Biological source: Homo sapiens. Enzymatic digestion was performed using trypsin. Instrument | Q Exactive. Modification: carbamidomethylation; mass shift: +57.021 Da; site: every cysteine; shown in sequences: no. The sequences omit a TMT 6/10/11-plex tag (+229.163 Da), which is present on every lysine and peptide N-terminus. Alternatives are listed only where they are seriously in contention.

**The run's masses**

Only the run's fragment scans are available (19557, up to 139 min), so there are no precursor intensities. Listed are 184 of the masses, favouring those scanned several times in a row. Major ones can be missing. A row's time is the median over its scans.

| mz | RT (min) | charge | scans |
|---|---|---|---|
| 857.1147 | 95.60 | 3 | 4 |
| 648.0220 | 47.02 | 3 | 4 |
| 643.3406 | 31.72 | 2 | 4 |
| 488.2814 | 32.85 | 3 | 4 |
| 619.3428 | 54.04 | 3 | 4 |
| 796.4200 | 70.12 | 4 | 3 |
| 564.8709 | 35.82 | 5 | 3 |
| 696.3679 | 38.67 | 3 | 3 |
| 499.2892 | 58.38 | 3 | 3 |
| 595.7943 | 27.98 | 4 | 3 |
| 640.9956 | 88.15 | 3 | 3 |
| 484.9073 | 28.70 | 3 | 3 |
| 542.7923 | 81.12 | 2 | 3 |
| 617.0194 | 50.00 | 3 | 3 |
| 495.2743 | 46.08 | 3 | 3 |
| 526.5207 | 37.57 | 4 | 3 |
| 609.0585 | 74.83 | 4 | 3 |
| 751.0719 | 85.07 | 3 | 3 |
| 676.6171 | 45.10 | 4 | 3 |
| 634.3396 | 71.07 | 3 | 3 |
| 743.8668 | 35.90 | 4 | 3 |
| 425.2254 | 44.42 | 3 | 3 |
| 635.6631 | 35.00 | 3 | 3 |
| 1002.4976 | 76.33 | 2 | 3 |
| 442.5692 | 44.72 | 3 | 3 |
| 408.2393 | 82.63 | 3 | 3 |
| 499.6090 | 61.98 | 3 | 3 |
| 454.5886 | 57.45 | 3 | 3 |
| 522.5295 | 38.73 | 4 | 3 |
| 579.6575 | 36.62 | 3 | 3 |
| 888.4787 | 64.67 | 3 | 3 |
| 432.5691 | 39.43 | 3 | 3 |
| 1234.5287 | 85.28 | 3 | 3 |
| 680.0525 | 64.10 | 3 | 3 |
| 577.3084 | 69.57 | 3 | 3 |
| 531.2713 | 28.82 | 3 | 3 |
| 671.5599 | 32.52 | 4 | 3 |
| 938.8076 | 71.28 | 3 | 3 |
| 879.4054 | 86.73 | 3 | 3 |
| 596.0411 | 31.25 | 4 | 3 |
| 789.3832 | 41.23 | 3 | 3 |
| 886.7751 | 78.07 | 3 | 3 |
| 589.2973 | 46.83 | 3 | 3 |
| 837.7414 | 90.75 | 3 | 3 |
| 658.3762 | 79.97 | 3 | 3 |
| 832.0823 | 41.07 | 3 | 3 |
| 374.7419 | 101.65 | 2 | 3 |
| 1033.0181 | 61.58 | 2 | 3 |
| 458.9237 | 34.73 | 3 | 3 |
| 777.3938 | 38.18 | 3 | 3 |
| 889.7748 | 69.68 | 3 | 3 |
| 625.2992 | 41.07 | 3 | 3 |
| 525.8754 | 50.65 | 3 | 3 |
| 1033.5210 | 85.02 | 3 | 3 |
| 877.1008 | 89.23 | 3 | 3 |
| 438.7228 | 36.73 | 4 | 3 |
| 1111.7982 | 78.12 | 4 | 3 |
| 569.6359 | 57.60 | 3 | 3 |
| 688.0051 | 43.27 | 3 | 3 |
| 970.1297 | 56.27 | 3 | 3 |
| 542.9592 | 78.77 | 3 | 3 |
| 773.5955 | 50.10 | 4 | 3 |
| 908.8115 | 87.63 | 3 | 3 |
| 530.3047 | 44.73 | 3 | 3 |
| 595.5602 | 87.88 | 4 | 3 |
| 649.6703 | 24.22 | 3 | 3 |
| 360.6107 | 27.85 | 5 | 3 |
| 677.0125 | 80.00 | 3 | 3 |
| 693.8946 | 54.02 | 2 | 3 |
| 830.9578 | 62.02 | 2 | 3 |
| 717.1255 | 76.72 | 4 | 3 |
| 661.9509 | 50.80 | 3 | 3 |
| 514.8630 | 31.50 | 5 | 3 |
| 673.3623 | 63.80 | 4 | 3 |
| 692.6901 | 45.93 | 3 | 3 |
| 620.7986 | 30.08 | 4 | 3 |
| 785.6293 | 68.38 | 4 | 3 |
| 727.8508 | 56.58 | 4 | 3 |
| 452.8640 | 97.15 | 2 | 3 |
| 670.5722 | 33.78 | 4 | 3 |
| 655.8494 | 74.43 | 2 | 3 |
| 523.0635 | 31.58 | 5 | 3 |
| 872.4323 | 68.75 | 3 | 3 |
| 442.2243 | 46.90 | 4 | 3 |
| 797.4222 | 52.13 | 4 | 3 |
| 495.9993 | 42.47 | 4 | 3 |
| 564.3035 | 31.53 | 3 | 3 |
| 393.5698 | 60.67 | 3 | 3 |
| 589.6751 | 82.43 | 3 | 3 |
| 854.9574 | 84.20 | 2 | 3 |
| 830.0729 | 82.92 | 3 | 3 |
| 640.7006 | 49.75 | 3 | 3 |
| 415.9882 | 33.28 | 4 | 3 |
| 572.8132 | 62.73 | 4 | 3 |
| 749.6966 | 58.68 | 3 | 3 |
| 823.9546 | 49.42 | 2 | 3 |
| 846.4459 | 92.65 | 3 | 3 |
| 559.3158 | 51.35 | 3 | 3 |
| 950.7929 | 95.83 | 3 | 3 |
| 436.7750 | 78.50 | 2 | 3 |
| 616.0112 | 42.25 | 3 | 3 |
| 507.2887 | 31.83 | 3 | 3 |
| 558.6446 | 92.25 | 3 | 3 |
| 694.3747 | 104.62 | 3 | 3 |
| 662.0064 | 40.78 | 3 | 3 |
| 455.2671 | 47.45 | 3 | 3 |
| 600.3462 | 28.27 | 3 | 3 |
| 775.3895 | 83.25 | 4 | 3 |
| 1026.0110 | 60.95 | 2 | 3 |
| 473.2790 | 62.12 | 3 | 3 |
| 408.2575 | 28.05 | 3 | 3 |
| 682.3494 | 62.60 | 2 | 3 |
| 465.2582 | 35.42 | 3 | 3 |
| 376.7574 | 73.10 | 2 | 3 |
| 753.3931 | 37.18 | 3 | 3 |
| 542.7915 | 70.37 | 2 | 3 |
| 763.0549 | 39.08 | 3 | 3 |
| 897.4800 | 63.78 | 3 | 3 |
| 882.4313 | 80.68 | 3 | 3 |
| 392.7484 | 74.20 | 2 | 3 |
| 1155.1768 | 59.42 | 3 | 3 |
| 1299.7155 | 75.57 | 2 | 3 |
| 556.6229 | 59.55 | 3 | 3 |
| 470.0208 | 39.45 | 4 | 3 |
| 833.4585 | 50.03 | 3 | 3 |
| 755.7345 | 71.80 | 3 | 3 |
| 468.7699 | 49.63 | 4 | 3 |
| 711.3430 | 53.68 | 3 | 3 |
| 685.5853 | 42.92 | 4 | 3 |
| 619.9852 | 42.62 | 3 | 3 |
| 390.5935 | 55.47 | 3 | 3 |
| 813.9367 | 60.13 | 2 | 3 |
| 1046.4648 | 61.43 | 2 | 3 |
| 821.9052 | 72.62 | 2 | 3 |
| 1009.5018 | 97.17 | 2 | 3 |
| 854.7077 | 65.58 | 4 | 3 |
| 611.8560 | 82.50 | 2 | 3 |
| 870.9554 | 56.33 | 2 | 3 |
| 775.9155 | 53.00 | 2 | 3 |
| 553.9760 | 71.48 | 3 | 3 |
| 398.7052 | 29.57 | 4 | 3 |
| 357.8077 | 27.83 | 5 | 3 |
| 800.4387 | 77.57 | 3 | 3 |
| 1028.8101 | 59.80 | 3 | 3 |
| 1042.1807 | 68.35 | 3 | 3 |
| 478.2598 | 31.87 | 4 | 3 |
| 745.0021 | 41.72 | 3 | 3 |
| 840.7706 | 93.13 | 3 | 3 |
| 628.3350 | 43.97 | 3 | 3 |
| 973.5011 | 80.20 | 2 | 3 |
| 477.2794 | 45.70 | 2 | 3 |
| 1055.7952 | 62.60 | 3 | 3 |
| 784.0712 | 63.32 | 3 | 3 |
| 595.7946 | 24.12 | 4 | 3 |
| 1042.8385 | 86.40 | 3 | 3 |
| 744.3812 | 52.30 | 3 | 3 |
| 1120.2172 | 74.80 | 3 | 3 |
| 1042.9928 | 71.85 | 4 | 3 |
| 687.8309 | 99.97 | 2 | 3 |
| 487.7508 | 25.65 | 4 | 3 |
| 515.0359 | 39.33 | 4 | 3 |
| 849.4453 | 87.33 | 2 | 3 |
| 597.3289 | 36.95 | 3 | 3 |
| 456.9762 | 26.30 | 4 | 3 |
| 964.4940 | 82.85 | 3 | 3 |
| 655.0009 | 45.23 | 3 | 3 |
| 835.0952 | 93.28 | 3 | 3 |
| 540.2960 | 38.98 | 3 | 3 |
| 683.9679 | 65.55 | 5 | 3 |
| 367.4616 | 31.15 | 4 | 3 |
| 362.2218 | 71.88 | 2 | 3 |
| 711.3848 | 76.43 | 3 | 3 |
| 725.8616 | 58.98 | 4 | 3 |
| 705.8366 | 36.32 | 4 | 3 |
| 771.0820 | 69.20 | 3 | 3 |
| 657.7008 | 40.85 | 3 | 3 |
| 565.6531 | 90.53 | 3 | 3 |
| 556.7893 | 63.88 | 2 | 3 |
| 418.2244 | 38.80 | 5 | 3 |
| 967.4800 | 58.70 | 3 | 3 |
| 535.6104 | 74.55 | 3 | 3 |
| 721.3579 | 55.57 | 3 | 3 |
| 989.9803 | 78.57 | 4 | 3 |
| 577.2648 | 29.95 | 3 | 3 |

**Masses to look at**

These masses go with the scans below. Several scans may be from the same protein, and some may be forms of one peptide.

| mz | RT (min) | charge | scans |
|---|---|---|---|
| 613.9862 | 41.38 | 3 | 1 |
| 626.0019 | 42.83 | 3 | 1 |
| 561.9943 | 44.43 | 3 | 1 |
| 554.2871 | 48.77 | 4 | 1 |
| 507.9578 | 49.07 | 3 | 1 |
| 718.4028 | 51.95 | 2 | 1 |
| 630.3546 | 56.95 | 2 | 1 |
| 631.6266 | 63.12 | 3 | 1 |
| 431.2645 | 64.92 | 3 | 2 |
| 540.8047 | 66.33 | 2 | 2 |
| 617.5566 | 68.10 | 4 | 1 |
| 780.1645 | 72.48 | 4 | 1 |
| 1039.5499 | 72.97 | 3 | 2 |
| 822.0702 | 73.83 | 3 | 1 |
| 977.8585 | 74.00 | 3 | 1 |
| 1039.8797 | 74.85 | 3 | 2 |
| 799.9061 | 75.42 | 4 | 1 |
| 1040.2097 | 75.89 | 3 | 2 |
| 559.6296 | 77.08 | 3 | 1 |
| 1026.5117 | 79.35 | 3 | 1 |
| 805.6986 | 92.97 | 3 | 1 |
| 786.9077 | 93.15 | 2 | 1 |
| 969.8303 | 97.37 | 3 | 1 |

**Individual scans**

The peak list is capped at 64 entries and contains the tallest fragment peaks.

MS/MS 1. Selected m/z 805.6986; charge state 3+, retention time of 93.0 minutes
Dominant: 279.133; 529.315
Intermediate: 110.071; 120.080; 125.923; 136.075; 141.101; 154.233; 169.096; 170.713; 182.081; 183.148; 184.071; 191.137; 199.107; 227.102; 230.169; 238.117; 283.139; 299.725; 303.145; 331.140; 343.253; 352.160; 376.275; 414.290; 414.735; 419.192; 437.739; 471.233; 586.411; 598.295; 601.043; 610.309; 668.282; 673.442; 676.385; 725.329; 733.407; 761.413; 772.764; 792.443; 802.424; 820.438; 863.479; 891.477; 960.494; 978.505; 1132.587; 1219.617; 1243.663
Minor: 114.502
Fragment ions:
279.133 → y2
529.315 → b3
733.407 → b5
230.169 → tag ion
120.080 → F immonium
820.438 → b6
676.385 → b4
802.424 → b6-H2O
169.096 → internal PA
960.494 → b8-H2O
891.477 → b7
414.290 → b2
141.101 → internal PA-CO
978.505 → b8
283.139 → internal PAN
863.479 → a7
136.075 → Y immonium
343.253 → b1
419.192 → y4-H2O
792.443 → a6
1132.587 → b10-CH4SO
199.107 → internal TP
182.081 → y1
Peptide matches:
* LADFGSASM[+15.9949]AS[+79.9663]PANSFVGTPY (low)
* LADFGSASM[+15.9949]ASPANSFVGT[+79.9663]PY (very low)
* LADFGSASM[+15.9949]ASPANS[+79.9663]FVGTPY (very low)
These differ only in where the modification sits.
Source protein: Serine/threonine-protein kinase TAO1 (TAOK1, Q7L7X3) (or a close relative)

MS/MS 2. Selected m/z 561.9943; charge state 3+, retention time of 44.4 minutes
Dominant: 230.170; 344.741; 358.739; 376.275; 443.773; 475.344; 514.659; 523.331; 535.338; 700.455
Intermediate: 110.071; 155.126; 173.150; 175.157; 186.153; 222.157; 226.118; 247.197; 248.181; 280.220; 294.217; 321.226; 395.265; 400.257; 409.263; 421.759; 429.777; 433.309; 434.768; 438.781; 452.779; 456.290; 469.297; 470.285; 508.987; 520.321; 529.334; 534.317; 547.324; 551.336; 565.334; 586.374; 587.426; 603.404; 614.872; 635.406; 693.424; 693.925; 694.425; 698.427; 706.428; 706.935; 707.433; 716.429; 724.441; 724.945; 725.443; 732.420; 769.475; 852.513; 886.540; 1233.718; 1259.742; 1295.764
Fragment ions:
230.170 → tag ion
443.773 → b4-H3PO4++
700.455 → y4
376.275 → y1
475.344 → y2
358.739 → b2++
529.334 → parent-H3PO4+++
409.263 → b3++
603.404 → y3
294.217 → b1++
587.426 → b1
400.257 → b3-H2O++
769.475 → y5-H3PO4
586.374 → y3-NH3
886.540 → b4-H3PO4
Peptide matches:
* KETS[+79.9663]PQVK (fairly high)
* KET[+79.9663]SPQVK (very low)
These differ only in where the modification sits.
Source protein: RNA exonuclease 4 (REXO4, Q9GZR2)

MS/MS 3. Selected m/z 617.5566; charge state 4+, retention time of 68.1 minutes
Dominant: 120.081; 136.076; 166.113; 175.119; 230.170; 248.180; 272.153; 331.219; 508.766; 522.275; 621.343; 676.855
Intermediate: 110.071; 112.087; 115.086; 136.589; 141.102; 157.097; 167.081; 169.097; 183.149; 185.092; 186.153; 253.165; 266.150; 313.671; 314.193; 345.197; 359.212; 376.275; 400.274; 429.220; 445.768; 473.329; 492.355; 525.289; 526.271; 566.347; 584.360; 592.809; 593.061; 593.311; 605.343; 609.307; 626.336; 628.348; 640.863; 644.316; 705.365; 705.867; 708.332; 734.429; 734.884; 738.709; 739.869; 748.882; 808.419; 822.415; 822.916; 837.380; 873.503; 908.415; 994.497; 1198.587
Fragment ions:
120.081 → F immonium
166.113 → y2++
175.119 → y1
676.855 → b9++
230.170 → tag ion
621.343 → b3
522.275 → b2
272.153 → y4++
508.766 → y9-H3PO4++
331.219 → y2
136.076 → Y immonium
359.212 → b1
748.882 → b11++
112.087 → R-NH3 immonium
593.061 → parent-H3PO4++++ 13C
314.193 → y2-NH3
705.867 → b10++ 13C
873.503 → b5-NH3
705.365 → b10++
445.768 → b5++
593.311 → parent-H3PO4++++ 13C2
734.429 → b4
739.869 → b11-H2O++
185.092 → internal PS
525.289 → y4-H2O
429.220 → y3-NH3
526.271 → y4-NH3
822.916 → b12++ 13C
592.809 → parent-H3PO4++++
313.671 → y5-H3PO4++
626.336 → y5-H3PO4
822.415 → b12++
157.097 → internal PS-CO
167.081 → internal PS-H2O
Peptide matches:
* EYVLRPSYN[+0.9840]GSFVT[+79.9663]PDRR at M+1 (fairly high)
Source protein: E3 ubiquitin-protein ligase Topors (TOPORS, Q9NS56)

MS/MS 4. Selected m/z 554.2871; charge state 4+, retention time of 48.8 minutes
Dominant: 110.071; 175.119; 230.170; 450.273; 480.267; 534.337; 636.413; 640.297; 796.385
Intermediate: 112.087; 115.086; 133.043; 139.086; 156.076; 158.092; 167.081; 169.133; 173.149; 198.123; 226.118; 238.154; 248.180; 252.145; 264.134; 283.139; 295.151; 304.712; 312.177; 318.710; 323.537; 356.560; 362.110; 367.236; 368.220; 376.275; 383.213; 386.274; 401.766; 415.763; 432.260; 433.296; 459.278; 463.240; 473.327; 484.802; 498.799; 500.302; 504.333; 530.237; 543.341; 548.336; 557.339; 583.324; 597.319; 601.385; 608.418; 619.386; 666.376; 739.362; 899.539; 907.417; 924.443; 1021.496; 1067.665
Fragment ions:
450.273 → b6-H3PO4++
110.071 → H immonium
230.170 → tag ion
480.267 → y4
636.413 → b3
640.297 → y5
175.119 → y1
796.385 → y7
367.236 → b4++
318.710 → b3++
226.118 → internal PQ
548.336 → b8-H3PO4++
283.139 → internal PQG
133.043 → C(cam) immonium
498.799 → b7-H3PO4++
608.418 → a3
619.386 → b3-NH3
899.539 → b6-H3PO4
1021.496 → y9
295.151 → y2-NH3
597.319 → b8++
924.443 → y8
415.763 → b5++
198.123 → internal PQ-CO
386.274 → b1
739.362 → y6
312.177 → y2
383.213 → y3
158.092 → y1-NH3
463.240 → y4-NH3
907.417 → y8-NH3
362.110 → internal PPS[+79.9663]
112.087 → R-NH3 immonium
Peptide matches:
* RLHPPS[+79.9663]PVPQGVCPAHR (high)
Source protein: E3 ubiquitin-protein ligase TRIM11 (TRIM11, Q96F44)

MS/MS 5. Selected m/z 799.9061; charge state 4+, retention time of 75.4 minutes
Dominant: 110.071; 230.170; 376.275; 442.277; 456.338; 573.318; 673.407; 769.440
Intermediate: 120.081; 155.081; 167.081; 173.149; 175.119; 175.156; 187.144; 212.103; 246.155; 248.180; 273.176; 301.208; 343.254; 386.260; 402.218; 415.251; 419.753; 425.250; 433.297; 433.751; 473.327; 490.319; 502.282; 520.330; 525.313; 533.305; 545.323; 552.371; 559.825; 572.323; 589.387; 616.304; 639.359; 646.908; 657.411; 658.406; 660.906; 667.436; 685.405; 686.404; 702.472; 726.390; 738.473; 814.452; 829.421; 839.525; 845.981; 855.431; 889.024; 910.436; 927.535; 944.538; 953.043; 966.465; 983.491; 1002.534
Fragment ions:
230.170 → tag ion
442.277 → y4
769.440 → b6-H3PO4
573.318 → b4
175.119 → y1
660.906 → b9-H3PO4++
686.404 → b5
502.282 → b3
855.431 → y8-H3PO4
726.390 → y7-H3PO4
525.313 → y5-H3PO4
301.208 → b1
552.371 → internal PPK
545.323 → a4
845.981 → b13-H3PO4++
953.043 → b15-H3PO4++
415.251 → b2
983.491 → y9-H3PO4
658.406 → a5
425.250 → y4-NH3
639.359 → y6-H3PO4
Peptide matches:
* ANSALT[+79.9663]PPKPESGLTLQESNT[+79.9663]PGLR (high)
Source protein: Specifically androgen-regulated gene protein (SARG, Q9BW04)

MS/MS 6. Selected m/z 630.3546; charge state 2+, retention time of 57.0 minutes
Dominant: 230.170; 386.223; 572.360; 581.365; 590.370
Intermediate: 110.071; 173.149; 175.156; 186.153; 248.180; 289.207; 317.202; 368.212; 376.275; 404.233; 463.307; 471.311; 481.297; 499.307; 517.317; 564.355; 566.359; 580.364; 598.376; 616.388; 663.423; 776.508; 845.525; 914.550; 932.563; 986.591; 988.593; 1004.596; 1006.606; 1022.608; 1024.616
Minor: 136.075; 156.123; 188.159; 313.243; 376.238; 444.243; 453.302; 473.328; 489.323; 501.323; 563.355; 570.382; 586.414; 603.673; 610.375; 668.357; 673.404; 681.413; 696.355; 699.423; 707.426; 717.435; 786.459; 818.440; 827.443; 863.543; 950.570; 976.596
Fragment ions:
230.170 → tag ion
581.365 → parent-H3PO4++
386.223 → b2-H3PO4
564.355 → y3
376.275 → y1
463.307 → y2
663.423 → y4
317.202 → b1
499.307 → b3-H3PO4
289.207 → a1
776.508 → y5
845.525 → y6-H3PO4
598.376 → b4-H3PO4
786.459 → b6-H3PO4
699.423 → b5-H3PO4
668.357 → a4
696.355 → b4
Peptide matches:
* SS[+79.9663]LVTSK (high)
Source protein: Alpha-endosulfine (ENSA, O43768)

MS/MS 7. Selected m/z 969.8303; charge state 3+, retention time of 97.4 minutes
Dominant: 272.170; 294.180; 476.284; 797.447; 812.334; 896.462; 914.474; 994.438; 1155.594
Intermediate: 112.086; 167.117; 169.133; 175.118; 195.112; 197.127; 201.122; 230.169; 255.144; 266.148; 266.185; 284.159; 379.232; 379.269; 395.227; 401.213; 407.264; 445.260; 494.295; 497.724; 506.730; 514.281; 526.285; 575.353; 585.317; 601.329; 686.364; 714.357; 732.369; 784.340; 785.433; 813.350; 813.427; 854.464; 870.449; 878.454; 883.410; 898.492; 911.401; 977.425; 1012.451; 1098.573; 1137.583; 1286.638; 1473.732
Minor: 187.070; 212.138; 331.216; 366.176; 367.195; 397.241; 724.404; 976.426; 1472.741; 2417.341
Fragment ions:
994.438 → b7-H2O
272.170 → y2
294.180 → internal PPV
797.447 → y7
1155.594 → y11
914.474 → b7-H3PO4
812.334 → b5
407.264 → internal PPVL
714.357 → b5-H3PO4
514.281 → b3-H3PO4
911.401 → b6
169.133 → internal PV-CO
255.144 → y2-NH3
813.427 → b6-H3PO4
494.295 → internal PPVLS
585.317 → b4-H3PO4
898.492 → y8
197.127 → internal PV
175.118 → y1
601.329 → y5
1098.573 → y10
1012.451 → b7
445.260 → b2
195.112 → internal PP
784.340 → a5
1137.583 → y11-H2O
284.159 → internal PVS
167.117 → internal PP-CO
401.213 → y3
883.410 → a6
230.169 → tag ion
266.148 → internal PVS-H2O
112.086 → R-NH3 immonium
526.285 → internal PVSIE
201.122 → internal VT
395.227 → internal VTPP
331.216 → b1
187.070 → internal GE
397.241 → internal PVLS
Peptide matches:
* TNS[+79.9663]AEVTPPVLSVM[+15.9949]GEATPVSIEPR at M+1 (medium)
* TNS[+79.9663]AEVTP[+15.9949]PVLSVMGEATPVSIEPR at M+1 (very low)
* TNS[+79.9663]AEVTPP[+15.9949]VLSVMGEATPVSIEPR at M+1 (very low)
These differ only in where the modification sits.
Source protein: Mitotic deacetylase-associated SANT domain protein (MIDEAS, Q6PJG2)

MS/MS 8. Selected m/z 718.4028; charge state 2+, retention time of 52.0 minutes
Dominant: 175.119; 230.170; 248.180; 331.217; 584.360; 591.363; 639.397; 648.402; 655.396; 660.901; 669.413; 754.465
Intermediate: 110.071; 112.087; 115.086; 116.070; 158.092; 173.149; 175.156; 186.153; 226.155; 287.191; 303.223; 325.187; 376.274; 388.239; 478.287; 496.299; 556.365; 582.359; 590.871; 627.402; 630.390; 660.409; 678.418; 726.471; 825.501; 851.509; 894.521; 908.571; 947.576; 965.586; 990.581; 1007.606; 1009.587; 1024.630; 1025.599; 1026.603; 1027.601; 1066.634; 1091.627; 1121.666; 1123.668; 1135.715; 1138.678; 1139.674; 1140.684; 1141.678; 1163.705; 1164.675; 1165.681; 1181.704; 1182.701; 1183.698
Fragment ions:
230.170 → tag ion
175.119 → y1
669.413 → parent-H3PO4++
655.396 → b5
754.465 → b6
584.360 → b4
331.217 → b1
303.223 → a1
388.239 → b2
556.365 → a4
825.501 → b7
582.359 → b10-H3PO4++
1007.606 → b9-H3PO4
627.402 → a5
1163.705 → b10-H3PO4
894.521 → b8-H3PO4
112.087 → R-NH3 immonium
158.092 → y1-NH3
726.471 → a6
325.187 → internal GPVA
Peptide matches:
* TGPVAVAS[+79.9663]LRR (high)
Source protein: UPF0606 protein KIAA1549L (KIAA1549L, Q6ZVL6)

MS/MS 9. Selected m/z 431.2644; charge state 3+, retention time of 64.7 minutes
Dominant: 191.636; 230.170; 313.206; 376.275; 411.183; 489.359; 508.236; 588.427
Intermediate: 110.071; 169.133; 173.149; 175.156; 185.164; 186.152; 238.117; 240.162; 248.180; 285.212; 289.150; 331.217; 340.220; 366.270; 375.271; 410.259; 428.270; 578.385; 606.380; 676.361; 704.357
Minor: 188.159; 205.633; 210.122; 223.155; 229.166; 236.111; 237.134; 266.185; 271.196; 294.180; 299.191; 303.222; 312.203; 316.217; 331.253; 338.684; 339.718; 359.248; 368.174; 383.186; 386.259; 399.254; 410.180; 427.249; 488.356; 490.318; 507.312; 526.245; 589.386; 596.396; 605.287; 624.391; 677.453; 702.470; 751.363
Fragment ions:
376.275 → y1
411.183 → b1
489.359 → y2
230.170 → tag ion
508.236 → b2
588.427 → y3
410.259 → b2-H3PO4
704.357 → b4
606.380 → b4-H3PO4
676.361 → a4
359.248 → y1-NH3
383.186 → a1
605.287 → b3
294.180 → internal PPV
507.312 → b3-H3PO4
Peptide matches:
* T[+79.9663]PPVVIK (high)
Source protein: Synapse-associated protein 1 (SYAP1, Q96A49)

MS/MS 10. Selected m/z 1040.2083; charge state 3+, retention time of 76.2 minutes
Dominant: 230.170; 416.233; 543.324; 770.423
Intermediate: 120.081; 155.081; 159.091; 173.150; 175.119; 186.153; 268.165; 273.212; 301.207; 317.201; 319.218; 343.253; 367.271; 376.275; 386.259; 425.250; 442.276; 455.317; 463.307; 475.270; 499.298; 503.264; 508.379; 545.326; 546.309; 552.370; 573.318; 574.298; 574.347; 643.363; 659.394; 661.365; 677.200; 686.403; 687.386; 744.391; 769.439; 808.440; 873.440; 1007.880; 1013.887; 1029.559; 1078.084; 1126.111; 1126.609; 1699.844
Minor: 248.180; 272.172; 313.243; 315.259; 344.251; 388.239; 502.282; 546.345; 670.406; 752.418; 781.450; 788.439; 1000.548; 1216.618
Fragment ions:
230.170 → tag ion
416.233 → b2
770.423 → b6-H2O
543.324 → y5
442.276 → y4
301.207 → b1
175.119 → y1
552.370 → internal PPK
425.250 → y4-NH3
503.264 → b3
574.298 → b4
273.212 → a1
687.386 → b5
475.270 → a3
744.391 → y7
546.309 → a4
659.394 → a5
873.440 → y8
268.165 → internal PGL
670.406 → b9++
388.239 → a2
788.439 → b6
Peptide matches:
* AN[+0.9840]SALTPPKPES[+79.9663]GLTLQESNTPGLR at M+1 (fairly high)
Source protein: Specifically androgen-regulated gene protein (SARG, Q9BW04)

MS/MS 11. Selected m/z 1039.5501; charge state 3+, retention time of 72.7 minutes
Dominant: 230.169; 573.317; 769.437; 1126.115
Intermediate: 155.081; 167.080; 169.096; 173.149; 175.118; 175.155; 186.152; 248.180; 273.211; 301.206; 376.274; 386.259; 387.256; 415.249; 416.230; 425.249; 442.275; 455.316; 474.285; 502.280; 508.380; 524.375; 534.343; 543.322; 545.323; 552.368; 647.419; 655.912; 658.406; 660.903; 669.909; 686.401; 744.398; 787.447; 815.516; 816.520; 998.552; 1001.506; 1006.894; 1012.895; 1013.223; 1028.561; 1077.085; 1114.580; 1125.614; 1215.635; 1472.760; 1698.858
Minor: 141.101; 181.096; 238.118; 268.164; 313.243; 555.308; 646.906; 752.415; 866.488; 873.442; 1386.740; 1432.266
Relative to scan 5, the neutral mass is about 79.97 Da lighter. Recurring here: that scan's b1, b2, b3, b4, b5, y1 and y4.
Fragment ions:
230.169 → tag ion
769.437 → b6-H3PO4
573.317 → b4
1126.115 → y19++ 13C
502.280 → b3
686.401 → b5
1125.614 → y19++
1698.858 → y16
301.206 → b1
442.275 → y4
545.323 → a4
552.368 → internal PPK
175.118 → y1
415.249 → b2
425.249 → y4-NH3
744.398 → y7
474.285 → a3
273.211 → a1
1077.085 → y18++
155.081 → internal PG
660.903 → b9-H3PO4++
1472.760 → y14
1006.894 → parent-H3PO4+++
658.406 → a5
1114.580 → y10
543.322 → y5
1215.635 → y11
455.316 → internal PK
1028.561 → y17++
387.256 → a2
1001.506 → y9
555.308 → b4-H2O
866.488 → b7-H3PO4
268.164 → internal PGL
873.442 → y8
Peptide matches:
* ANSALT[+79.9663]PPKPESGLTLQESNTPGLR (high)
Source protein: Specifically androgen-regulated gene protein (SARG, Q9BW04)

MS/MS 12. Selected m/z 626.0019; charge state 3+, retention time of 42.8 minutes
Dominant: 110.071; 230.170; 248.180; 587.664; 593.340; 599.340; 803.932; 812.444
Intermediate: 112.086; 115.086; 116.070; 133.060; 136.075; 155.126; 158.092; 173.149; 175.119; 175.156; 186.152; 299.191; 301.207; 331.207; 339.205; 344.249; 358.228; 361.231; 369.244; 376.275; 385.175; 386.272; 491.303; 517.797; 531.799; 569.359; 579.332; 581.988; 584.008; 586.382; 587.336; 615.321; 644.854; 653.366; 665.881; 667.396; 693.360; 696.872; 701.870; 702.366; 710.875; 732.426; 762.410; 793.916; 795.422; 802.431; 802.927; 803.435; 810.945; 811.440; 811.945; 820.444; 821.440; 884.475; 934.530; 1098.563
Fragment ions:
230.170 → tag ion
593.340 → parent-H3PO4+++
376.275 → y1
136.075 → Y immonium
702.366 → b10-H3PO4++ 13C
701.870 → b10-H3PO4++
491.303 → y2
569.359 → b3-NH3
386.272 → b1
112.086 → R-NH3 immonium
696.872 → y10-H3PO4++
732.426 → b4-NH3
531.799 → b7++
934.530 → b6
586.382 → b3
Peptide matches:
* RLSYQGQS[+79.9663]RDK (high)
Source protein: Specifically androgen-regulated gene protein (SARG, Q9BW04)

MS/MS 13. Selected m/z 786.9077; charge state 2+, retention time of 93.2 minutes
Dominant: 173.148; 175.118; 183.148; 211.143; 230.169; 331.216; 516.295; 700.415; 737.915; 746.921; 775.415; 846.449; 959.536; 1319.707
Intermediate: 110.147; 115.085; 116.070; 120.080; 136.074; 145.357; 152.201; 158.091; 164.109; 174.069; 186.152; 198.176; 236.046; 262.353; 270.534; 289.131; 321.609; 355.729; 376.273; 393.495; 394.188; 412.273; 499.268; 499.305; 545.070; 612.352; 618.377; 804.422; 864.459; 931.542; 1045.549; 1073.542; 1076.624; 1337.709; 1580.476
Fragment ions:
230.169 → tag ion
175.118 → y1
211.143 → internal LP
737.915 → parent-H3PO4++
331.216 → b1
846.449 → b6-H3PO4
775.415 → b5-H3PO4
959.536 → b7-H3PO4
516.295 → y4
700.415 → y6
183.148 → internal LP-CO
499.268 → y4-NH3
1045.549 → y9-H3PO4
289.131 → y2-NH3
158.091 → y1-NH3
499.305 → b3-H3PO4
120.080 → F immonium
612.352 → y5-NH3
412.273 → b2-H2O
Peptide matches:
* TVS[+79.9663]FEALPIMR (high)
Source protein: Serine/threonine-protein phosphatase 6 regulatory ankyrin repeat subunit A (ANKRD28, O15084)

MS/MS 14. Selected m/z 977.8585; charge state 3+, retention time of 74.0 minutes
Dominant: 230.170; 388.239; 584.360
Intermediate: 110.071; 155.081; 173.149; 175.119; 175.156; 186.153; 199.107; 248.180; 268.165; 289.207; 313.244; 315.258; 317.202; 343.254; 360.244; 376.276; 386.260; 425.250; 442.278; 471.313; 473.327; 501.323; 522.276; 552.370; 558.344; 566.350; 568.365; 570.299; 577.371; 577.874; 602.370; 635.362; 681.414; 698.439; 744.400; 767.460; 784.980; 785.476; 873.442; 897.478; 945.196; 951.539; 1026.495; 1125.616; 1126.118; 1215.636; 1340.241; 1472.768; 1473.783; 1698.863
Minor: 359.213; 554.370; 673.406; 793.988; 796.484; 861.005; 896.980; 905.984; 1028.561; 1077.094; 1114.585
Compared with scan 11, the neutral mass is about 185.07 Da lighter. Recurring here: scan 11's y8, y10, y11, y14, y16, y17++, y18++ and y19++. Shifted by that mass: that scan's b3 to 317.202 (b1 here), b4 to 388.239 (b2 here), b5 to 501.323 (b3 here).
Fragment ions:
230.170 → tag ion
584.360 → b4-H3PO4
388.239 → b2
501.323 → b3
317.202 → b1
1126.118 → y19++ 13C
175.119 → y1
1698.863 → y16
360.244 → a2
425.250 → y4-NH3
442.278 → y4
552.370 → internal PPK
1125.616 → y19++
568.365 → b7-H3PO4++
744.400 → y7
473.327 → a3
681.414 → b5-H3PO4
945.196 → parent-H3PO4+++
289.207 → a1
1215.636 → y11
873.442 → y8
1473.783 → y14 13C
1472.768 → y14
268.165 → internal PGL
155.081 → internal PG
199.107 → internal TP
1114.585 → y10
1028.561 → y17++
1077.094 → y18++
Peptide matches:
* SALT[+79.9663]PPKPESGLTLQESNTPGLR (high)
Source protein: Specifically androgen-regulated gene protein (SARG, Q9BW04)

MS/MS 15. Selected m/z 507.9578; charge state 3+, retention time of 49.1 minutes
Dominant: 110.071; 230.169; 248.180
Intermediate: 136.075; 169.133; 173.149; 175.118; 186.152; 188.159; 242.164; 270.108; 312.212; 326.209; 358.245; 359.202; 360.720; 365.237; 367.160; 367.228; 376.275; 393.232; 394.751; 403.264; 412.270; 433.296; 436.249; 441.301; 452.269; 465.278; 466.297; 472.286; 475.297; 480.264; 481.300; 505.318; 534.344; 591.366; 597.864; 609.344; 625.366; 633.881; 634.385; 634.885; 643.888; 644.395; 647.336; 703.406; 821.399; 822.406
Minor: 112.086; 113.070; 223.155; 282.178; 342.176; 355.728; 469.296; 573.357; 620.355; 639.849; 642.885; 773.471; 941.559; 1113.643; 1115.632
Fragment ions:
230.169 → tag ion
466.297 → b2-NH3
433.296 → y2
475.297 → parent-H3PO4+++
360.720 → b5-H3PO4++
376.275 → y1
591.366 → y4
634.385 → b4-NH3
534.344 → y3
242.164 → b2++
326.209 → b4++
573.357 → y4-H2O
112.086 → R-NH3 immonium
941.559 → y8-H3PO4
773.471 → y6-H3PO4
282.178 → b3-NH3++
Peptide matches:
* PRPAS[+79.9663]LGTGK (high)
Source protein: Specifically androgen-regulated gene protein (SARG, Q9BW04)

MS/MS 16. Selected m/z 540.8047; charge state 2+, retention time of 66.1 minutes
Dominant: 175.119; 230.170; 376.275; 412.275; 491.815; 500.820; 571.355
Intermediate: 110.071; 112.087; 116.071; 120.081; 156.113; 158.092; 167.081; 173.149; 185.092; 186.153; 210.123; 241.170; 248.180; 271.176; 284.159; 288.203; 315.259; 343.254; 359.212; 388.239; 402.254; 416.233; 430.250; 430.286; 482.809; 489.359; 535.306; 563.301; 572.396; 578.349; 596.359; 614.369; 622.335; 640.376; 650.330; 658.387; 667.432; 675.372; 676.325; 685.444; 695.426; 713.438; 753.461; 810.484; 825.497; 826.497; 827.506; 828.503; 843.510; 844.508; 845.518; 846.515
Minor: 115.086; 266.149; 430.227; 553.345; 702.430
Fragment ions:
230.170 → tag ion
175.119 → y1
491.815 → parent-H3PO4++
412.275 → b2-H3PO4
571.355 → y5
315.259 → a1
343.254 → b1
596.359 → b4-H3PO4
158.092 → y1-NH3
271.176 → y2-NH3
695.426 → b5-H3PO4
640.376 → y6-H3PO4
676.325 → b4-H2O
288.203 → y2
112.087 → R-NH3 immonium
284.159 → internal PSV
266.149 → internal PSV-H2O
553.345 → y5-H2O
Peptide matches:
* IS[+79.9663]PSVLR (high)
Source protein: Specifically androgen-regulated gene protein (SARG, Q9BW04)

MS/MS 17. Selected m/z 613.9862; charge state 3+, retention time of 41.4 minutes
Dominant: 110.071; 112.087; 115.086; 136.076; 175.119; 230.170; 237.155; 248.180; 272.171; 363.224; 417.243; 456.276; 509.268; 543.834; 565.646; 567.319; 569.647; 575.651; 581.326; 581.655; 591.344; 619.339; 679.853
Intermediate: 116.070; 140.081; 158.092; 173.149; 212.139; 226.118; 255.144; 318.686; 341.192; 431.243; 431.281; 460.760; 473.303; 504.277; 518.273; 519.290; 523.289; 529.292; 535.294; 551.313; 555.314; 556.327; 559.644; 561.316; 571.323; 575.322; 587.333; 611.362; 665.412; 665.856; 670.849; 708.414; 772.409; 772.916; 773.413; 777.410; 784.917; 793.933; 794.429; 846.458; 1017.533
Fragment ions:
619.339 → b3-NH3
230.170 → tag ion
175.119 → y1
581.326 → parent-H3PO4+++
456.276 → b2-NH3
363.224 → y6++
136.076 → Y immonium
237.155 → b2++
112.087 → R-NH3 immonium
272.171 → y2
509.268 → b7-H3PO4++
708.414 → y6-NH3
431.243 → b5++
255.144 → y2-NH3
473.303 → b2
158.092 → y1-NH3
611.362 → y5-NH3
318.686 → b3++
1017.533 → b7-H3PO4
341.192 → internal PSR
Peptide matches:
* SRYPQSS[+79.9663]PSRLPR (fairly high)
Source protein: UPF0606 protein KIAA1549L (KIAA1549L, Q6ZVL6)

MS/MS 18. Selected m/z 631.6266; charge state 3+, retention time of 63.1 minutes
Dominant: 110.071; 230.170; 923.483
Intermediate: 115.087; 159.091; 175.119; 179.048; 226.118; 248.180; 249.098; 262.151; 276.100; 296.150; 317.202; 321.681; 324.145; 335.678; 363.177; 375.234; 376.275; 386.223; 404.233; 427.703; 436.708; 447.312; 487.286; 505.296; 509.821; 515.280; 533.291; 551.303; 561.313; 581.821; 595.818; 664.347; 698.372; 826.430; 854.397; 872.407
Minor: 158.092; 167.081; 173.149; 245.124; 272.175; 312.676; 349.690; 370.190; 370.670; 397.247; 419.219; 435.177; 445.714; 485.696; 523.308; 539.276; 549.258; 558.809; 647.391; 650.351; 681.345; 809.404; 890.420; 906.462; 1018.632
Fragment ions:
110.071 → H immonium
230.170 → tag ion
923.483 → y7
533.291 → b3-H2O
561.313 → y4
698.372 → y5
386.223 → b2-H2O
175.119 → y1
436.708 → b6-H3PO4++
375.234 → y3
551.303 → b3
324.145 → internal HW
159.091 → W immonium
335.678 → b4-H2O++
363.177 → internal PQH
262.151 → y2
226.118 → internal PQ
826.430 → y6
317.202 → b1
296.150 → internal HW-CO
404.233 → b2
872.407 → b6-H3PO4
158.092 → y1-NH3
523.308 → a3
349.690 → y5++
809.404 → y6-NH3
245.124 → y2-NH3
906.462 → y7-NH3
549.258 → b8-H3PO4++
681.345 → y5-NH3
485.696 → b6++
Peptide matches:
* SSFHS[+79.9663]DPQHWLSR (fairly high)
* SS[+79.9663]FHSDPQHWLSR (very low)
These differ only in where the modification sits.
Source protein: Specifically androgen-regulated gene protein (SARG, Q9BW04)

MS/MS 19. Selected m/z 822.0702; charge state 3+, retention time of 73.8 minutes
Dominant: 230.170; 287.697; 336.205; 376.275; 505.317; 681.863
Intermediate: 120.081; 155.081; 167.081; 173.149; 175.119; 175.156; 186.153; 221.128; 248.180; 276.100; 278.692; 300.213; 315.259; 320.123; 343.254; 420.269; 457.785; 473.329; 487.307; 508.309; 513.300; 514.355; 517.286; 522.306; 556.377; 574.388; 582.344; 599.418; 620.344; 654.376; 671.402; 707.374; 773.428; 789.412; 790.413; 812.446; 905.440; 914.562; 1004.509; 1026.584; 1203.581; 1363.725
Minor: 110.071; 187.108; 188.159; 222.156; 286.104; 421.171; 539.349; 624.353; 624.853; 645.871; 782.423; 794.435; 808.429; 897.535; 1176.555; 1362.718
Fragment ions:
230.170 → tag ion
336.205 → b4++
376.275 → y1
505.317 → y2
120.081 → F immonium
671.402 → b4
905.440 → y6-H2O
343.254 → b1
790.413 → y5-H2O
620.344 → y3
315.259 → a1
707.374 → y4
654.376 → b4-NH3
789.412 → parent-H3PO4+++
513.300 → b8-H3PO4++
1004.509 → b7-H2O
320.123 → internal FGD
487.307 → y2-H2O
278.692 → b3++
556.377 → b3
1176.555 → y9-H2O
539.349 → b3-NH3
808.429 → y5
421.171 → internal TFGD
Peptide matches:
* IGRN[+0.9840]GT[+79.9663]LTFGDVDTSDEK (fairly high)
Source protein: Mitotic deacetylase-associated SANT domain protein (MIDEAS, Q6PJG2)

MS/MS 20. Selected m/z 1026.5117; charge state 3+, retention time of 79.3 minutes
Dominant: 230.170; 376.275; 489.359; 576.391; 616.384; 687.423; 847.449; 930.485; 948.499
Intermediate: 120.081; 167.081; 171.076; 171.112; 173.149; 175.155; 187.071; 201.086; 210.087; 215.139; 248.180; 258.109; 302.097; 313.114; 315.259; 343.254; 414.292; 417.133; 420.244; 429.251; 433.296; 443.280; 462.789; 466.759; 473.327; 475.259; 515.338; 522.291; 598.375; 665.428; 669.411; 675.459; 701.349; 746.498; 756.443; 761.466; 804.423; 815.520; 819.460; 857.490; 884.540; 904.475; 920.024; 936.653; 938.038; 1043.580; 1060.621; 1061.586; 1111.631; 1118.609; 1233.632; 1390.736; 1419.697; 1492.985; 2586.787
Fragment ions:
576.391 → y3
376.275 → y1
230.170 → tag ion
687.423 → b5
948.499 → b7
847.449 → b6
930.485 → b7-H2O
616.384 → b4
489.359 → y2
343.254 → b1
1061.586 → b8
414.292 → b2
1233.632 → b10
675.459 → y4
746.498 → y5
515.338 → b3
819.460 → a6
315.259 → a1
187.071 → internal GE
1118.609 → b9
598.375 → b4-H2O
1419.697 → b12
1390.736 → y13-H3PO4
1043.580 → b8-H2O
201.086 → internal EA
669.411 → b5-H2O
815.520 → y6-H3PO4
302.097 → internal DGE
1060.621 → y9-H3PO4
171.112 → internal LG
215.139 → internal TL
258.109 → internal GEA
Peptide matches:
* LATTACTLGDGEAVGADSGTSS[+79.9663]AVSLK (medium)
* LATTACTLGDGEAVGADSGTS[+79.9663]SAVSLK (very low)
* LATTACTLGDGEAVGADSGT[+79.9663]SSAVSLK (very low)
These differ only in where the modification sits.
Source protein: Isoform 8 of SUN domain-containing protein 1 (SUN1, O94901-9) (or a close relative)

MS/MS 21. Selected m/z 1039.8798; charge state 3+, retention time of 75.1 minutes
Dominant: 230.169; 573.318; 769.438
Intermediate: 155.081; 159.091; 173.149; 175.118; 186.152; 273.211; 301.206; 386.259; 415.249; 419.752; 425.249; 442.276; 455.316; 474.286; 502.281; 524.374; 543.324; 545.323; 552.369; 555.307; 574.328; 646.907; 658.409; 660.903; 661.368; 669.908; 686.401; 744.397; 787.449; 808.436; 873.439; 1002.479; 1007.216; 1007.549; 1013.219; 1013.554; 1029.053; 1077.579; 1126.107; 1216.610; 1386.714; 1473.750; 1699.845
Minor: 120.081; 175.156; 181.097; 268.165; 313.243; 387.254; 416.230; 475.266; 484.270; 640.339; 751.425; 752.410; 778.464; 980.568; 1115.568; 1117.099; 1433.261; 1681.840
Compared with scan 11, the neutral mass is about 0.99 Da heavier. The peaks in common include scan 11's b3, b4, b5, y1, y4, y5, y7 and y8. Moved by the same mass: scan 11's y9 to 1002.479, y10 to 1115.568.
Fragment ions:
769.438 → b6-H2O
230.169 → tag ion
573.318 → b4
502.281 → b3
686.401 → b5
442.276 → y4
301.206 → b1
425.249 → y4-NH3
175.118 → y1
415.249 → b2
787.449 → b6
545.323 → a4
552.369 → internal PPK
744.397 → y7
1007.549 → parent-H3PO4+++ 13C
474.286 → a3
660.903 → b9-H2O++
273.211 → a1
873.439 → y8
669.908 → b9++
543.324 → y5
658.409 → a5
455.316 → internal PK
1216.610 → y20++
155.081 → internal PG
1007.216 → parent-H3PO4+++
1002.479 → y9
555.307 → b4-H2O
387.254 → a2
1115.568 → y10
484.270 → b3-H2O
268.165 → internal PGL
1117.099 → y19-H3PO4++
1681.840 → y16-H3PO4
778.464 → internal PPKPE
640.339 → y6-NH3
Peptide matches:
* ANSALTPPKPESGLT[+79.9663]LQ[+0.9840]ESNTPGLR (fairly high)
Source protein: Specifically androgen-regulated gene protein (SARG, Q9BW04)

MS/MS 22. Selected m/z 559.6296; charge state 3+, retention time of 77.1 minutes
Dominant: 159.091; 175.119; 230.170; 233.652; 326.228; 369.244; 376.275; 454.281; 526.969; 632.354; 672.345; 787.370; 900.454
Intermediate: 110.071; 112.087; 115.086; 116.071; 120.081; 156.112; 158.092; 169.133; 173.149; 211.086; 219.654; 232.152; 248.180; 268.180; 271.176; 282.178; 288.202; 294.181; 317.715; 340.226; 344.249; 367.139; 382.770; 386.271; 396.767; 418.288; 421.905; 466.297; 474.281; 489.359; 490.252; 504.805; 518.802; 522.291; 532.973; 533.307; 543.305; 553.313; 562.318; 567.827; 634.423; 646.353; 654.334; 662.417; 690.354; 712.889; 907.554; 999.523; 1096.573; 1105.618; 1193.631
Fragment ions:
454.281 → b6++
175.119 → y1
672.345 → y5-H3PO4
526.969 → parent-H3PO4+++
230.170 → tag ion
233.652 → b2-NH3++
787.370 → y6-H3PO4
159.091 → W immonium
900.454 → y7-H3PO4
553.313 → b8-H3PO4++
662.417 → b4-NH3
466.297 → b2-NH3
158.092 → y1-NH3
112.087 → R-NH3 immonium
386.271 → b1
1193.631 → y10-H3PO4
646.353 → b9-H3PO4++
543.305 → y4-H3PO4
474.281 → y3
518.802 → b7++
907.554 → b6
288.202 → y2
522.291 → internal PPVLD
396.767 → b5++
1096.573 → y9-H3PO4
999.523 → y8-H3PO4
1105.618 → b8-H3PO4
294.181 → internal PPV
282.178 → b3-NH3++
271.176 → y2-NH3
340.226 → b4++
Peptide matches:
* RPPVLDES[+79.9663]WIR (high)
Source protein: Isoform 8 of SUN domain-containing protein 1 (SUN1, O94901-9) (or a close relative)

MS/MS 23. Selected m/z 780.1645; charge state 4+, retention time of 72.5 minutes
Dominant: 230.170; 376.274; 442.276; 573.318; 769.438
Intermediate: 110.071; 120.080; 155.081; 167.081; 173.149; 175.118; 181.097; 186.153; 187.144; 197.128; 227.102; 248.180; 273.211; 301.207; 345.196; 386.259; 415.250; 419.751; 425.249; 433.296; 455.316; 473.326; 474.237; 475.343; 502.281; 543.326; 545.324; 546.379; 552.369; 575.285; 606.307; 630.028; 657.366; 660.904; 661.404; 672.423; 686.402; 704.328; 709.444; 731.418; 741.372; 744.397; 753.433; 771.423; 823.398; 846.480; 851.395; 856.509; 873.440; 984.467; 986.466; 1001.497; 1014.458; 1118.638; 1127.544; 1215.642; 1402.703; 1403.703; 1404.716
Fragment ions:
230.170 → tag ion
769.438 → b6-H3PO4
573.318 → b4
442.276 → y4
744.397 → y7
873.440 → y8
175.118 → y1
425.249 → y4-NH3
502.281 → b3
661.404 → b9-H3PO4++ 13C
1001.497 → y9
686.402 → b5
660.904 → b9-H3PO4++
552.369 → internal PPK
543.326 → y5
301.207 → b1
984.467 → y9-NH3
545.324 → a4
273.211 → a1
415.250 → b2
657.366 → y6
Peptide matches:
* ANSALT[+79.9663]PPKPESGLTLQESNTPGLR at M+1 (high)
Source protein: Specifically androgen-regulated gene protein (SARG, Q9BW04)

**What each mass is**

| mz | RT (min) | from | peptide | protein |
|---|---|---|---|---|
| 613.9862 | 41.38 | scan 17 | SRYPQSS[+79.9663]PSRLPR | KIAA1549L |
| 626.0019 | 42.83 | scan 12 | RLSYQGQS[+79.9663]RDK | SARG |
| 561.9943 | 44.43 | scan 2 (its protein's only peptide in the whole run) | KETS[+79.9663]PQVK (site uncertain) | REXO4 (rests on one peptide) |
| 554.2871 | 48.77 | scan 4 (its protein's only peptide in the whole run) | RLHPPS[+79.9663]PVPQGVCPAHR | TRIM11 (rests on one peptide) |
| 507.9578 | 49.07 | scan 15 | PRPAS[+79.9663]LGTGK | SARG |
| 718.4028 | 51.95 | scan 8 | TGPVAVAS[+79.9663]LRR | KIAA1549L |
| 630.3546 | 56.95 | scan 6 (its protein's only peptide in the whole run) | SS[+79.9663]LVTSK | ENSA (rests on one peptide) |
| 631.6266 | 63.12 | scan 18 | SSFHS[+79.9663]DPQHWLSR (site uncertain) | SARG |
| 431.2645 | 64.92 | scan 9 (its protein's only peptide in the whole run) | T[+79.9663]PPVVIK | SYAP1 (rests on one peptide) |
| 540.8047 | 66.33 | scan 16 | IS[+79.9663]PSVLR | SARG |
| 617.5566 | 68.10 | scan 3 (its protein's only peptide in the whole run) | EYVLRPSYN[+0.9840]GSFVT[+79.9663]PDRR at M+1 | TOPORS (rests on one peptide) |
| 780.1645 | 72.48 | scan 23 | ANSALT[+79.9663]PPKPESGLTLQESNTPGLR at M+1 | SARG |
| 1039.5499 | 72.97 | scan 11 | ANSALT[+79.9663]PPKPESGLTLQESNTPGLR | SARG |
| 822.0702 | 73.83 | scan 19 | IGRN[+0.9840]GT[+79.9663]LTFGDVDTSDEK | MIDEAS |
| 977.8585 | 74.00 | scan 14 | SALT[+79.9663]PPKPESGLTLQESNTPGLR | SARG |
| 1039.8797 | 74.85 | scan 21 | ANSALTPPKPESGLT[+79.9663]LQ[+0.9840]ESNTPGLR | SARG |
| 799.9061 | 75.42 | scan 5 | ANSALT[+79.9663]PPKPESGLTLQESNT[+79.9663]PGLR | SARG |
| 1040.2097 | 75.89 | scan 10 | AN[+0.9840]SALTPPKPES[+79.9663]GLTLQESNTPGLR at M+1 | SARG |
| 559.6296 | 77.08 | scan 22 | RPPVLDES[+79.9663]WIR | SUN1 (or a close relative) |
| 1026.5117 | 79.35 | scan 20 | LATTACTLGDGEAVGADSGTSS[+79.9663]AVSLK (site uncertain) | SUN1 (or a close relative) |
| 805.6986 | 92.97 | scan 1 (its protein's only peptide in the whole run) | LADFGSASM[+15.9949]AS[+79.9663]PANSFVGTPY (site uncertain) | TAOK1 (or a close relative) (rests on one peptide) |
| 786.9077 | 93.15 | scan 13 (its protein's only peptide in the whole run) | TVS[+79.9663]FEALPIMR | ANKRD28 (rests on one peptide) |
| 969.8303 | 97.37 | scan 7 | TNS[+79.9663]AEVTPPVLSVM[+15.9949]GEATPVSIEPR at M+1 (site uncertain) | MIDEAS |

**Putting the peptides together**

- Scans 5, 10, 11, 12, 14, 15, 16, 18, 21 and 23: 6 peptides of Specifically androgen-regulated gene protein (SARG, Q9BW04). These scans cover residues 312-324, 451-475, 518-524, 528-537 and 558-568 of its 601 residues.
- Scans 7 and 19: 2 peptides of Mitotic deacetylase-associated SANT domain protein (MIDEAS, Q6PJG2). These scans cover residues 698-722 and 880-897 of its 1045 residues.
- Scans 8 and 17: 2 peptides of UPF0606 protein KIAA1549L (KIAA1549L, Q6ZVL6). These scans cover residues 1646-1656 and 1769-1781 of its 1849 residues.
- Scans 20 and 22: 2 peptides of Isoform 8 of SUN domain-containing protein 1 (SUN1, O94901-9). These scans cover residues 58-84 and 131-141 of its 916 residues. Each could also come from a close relative.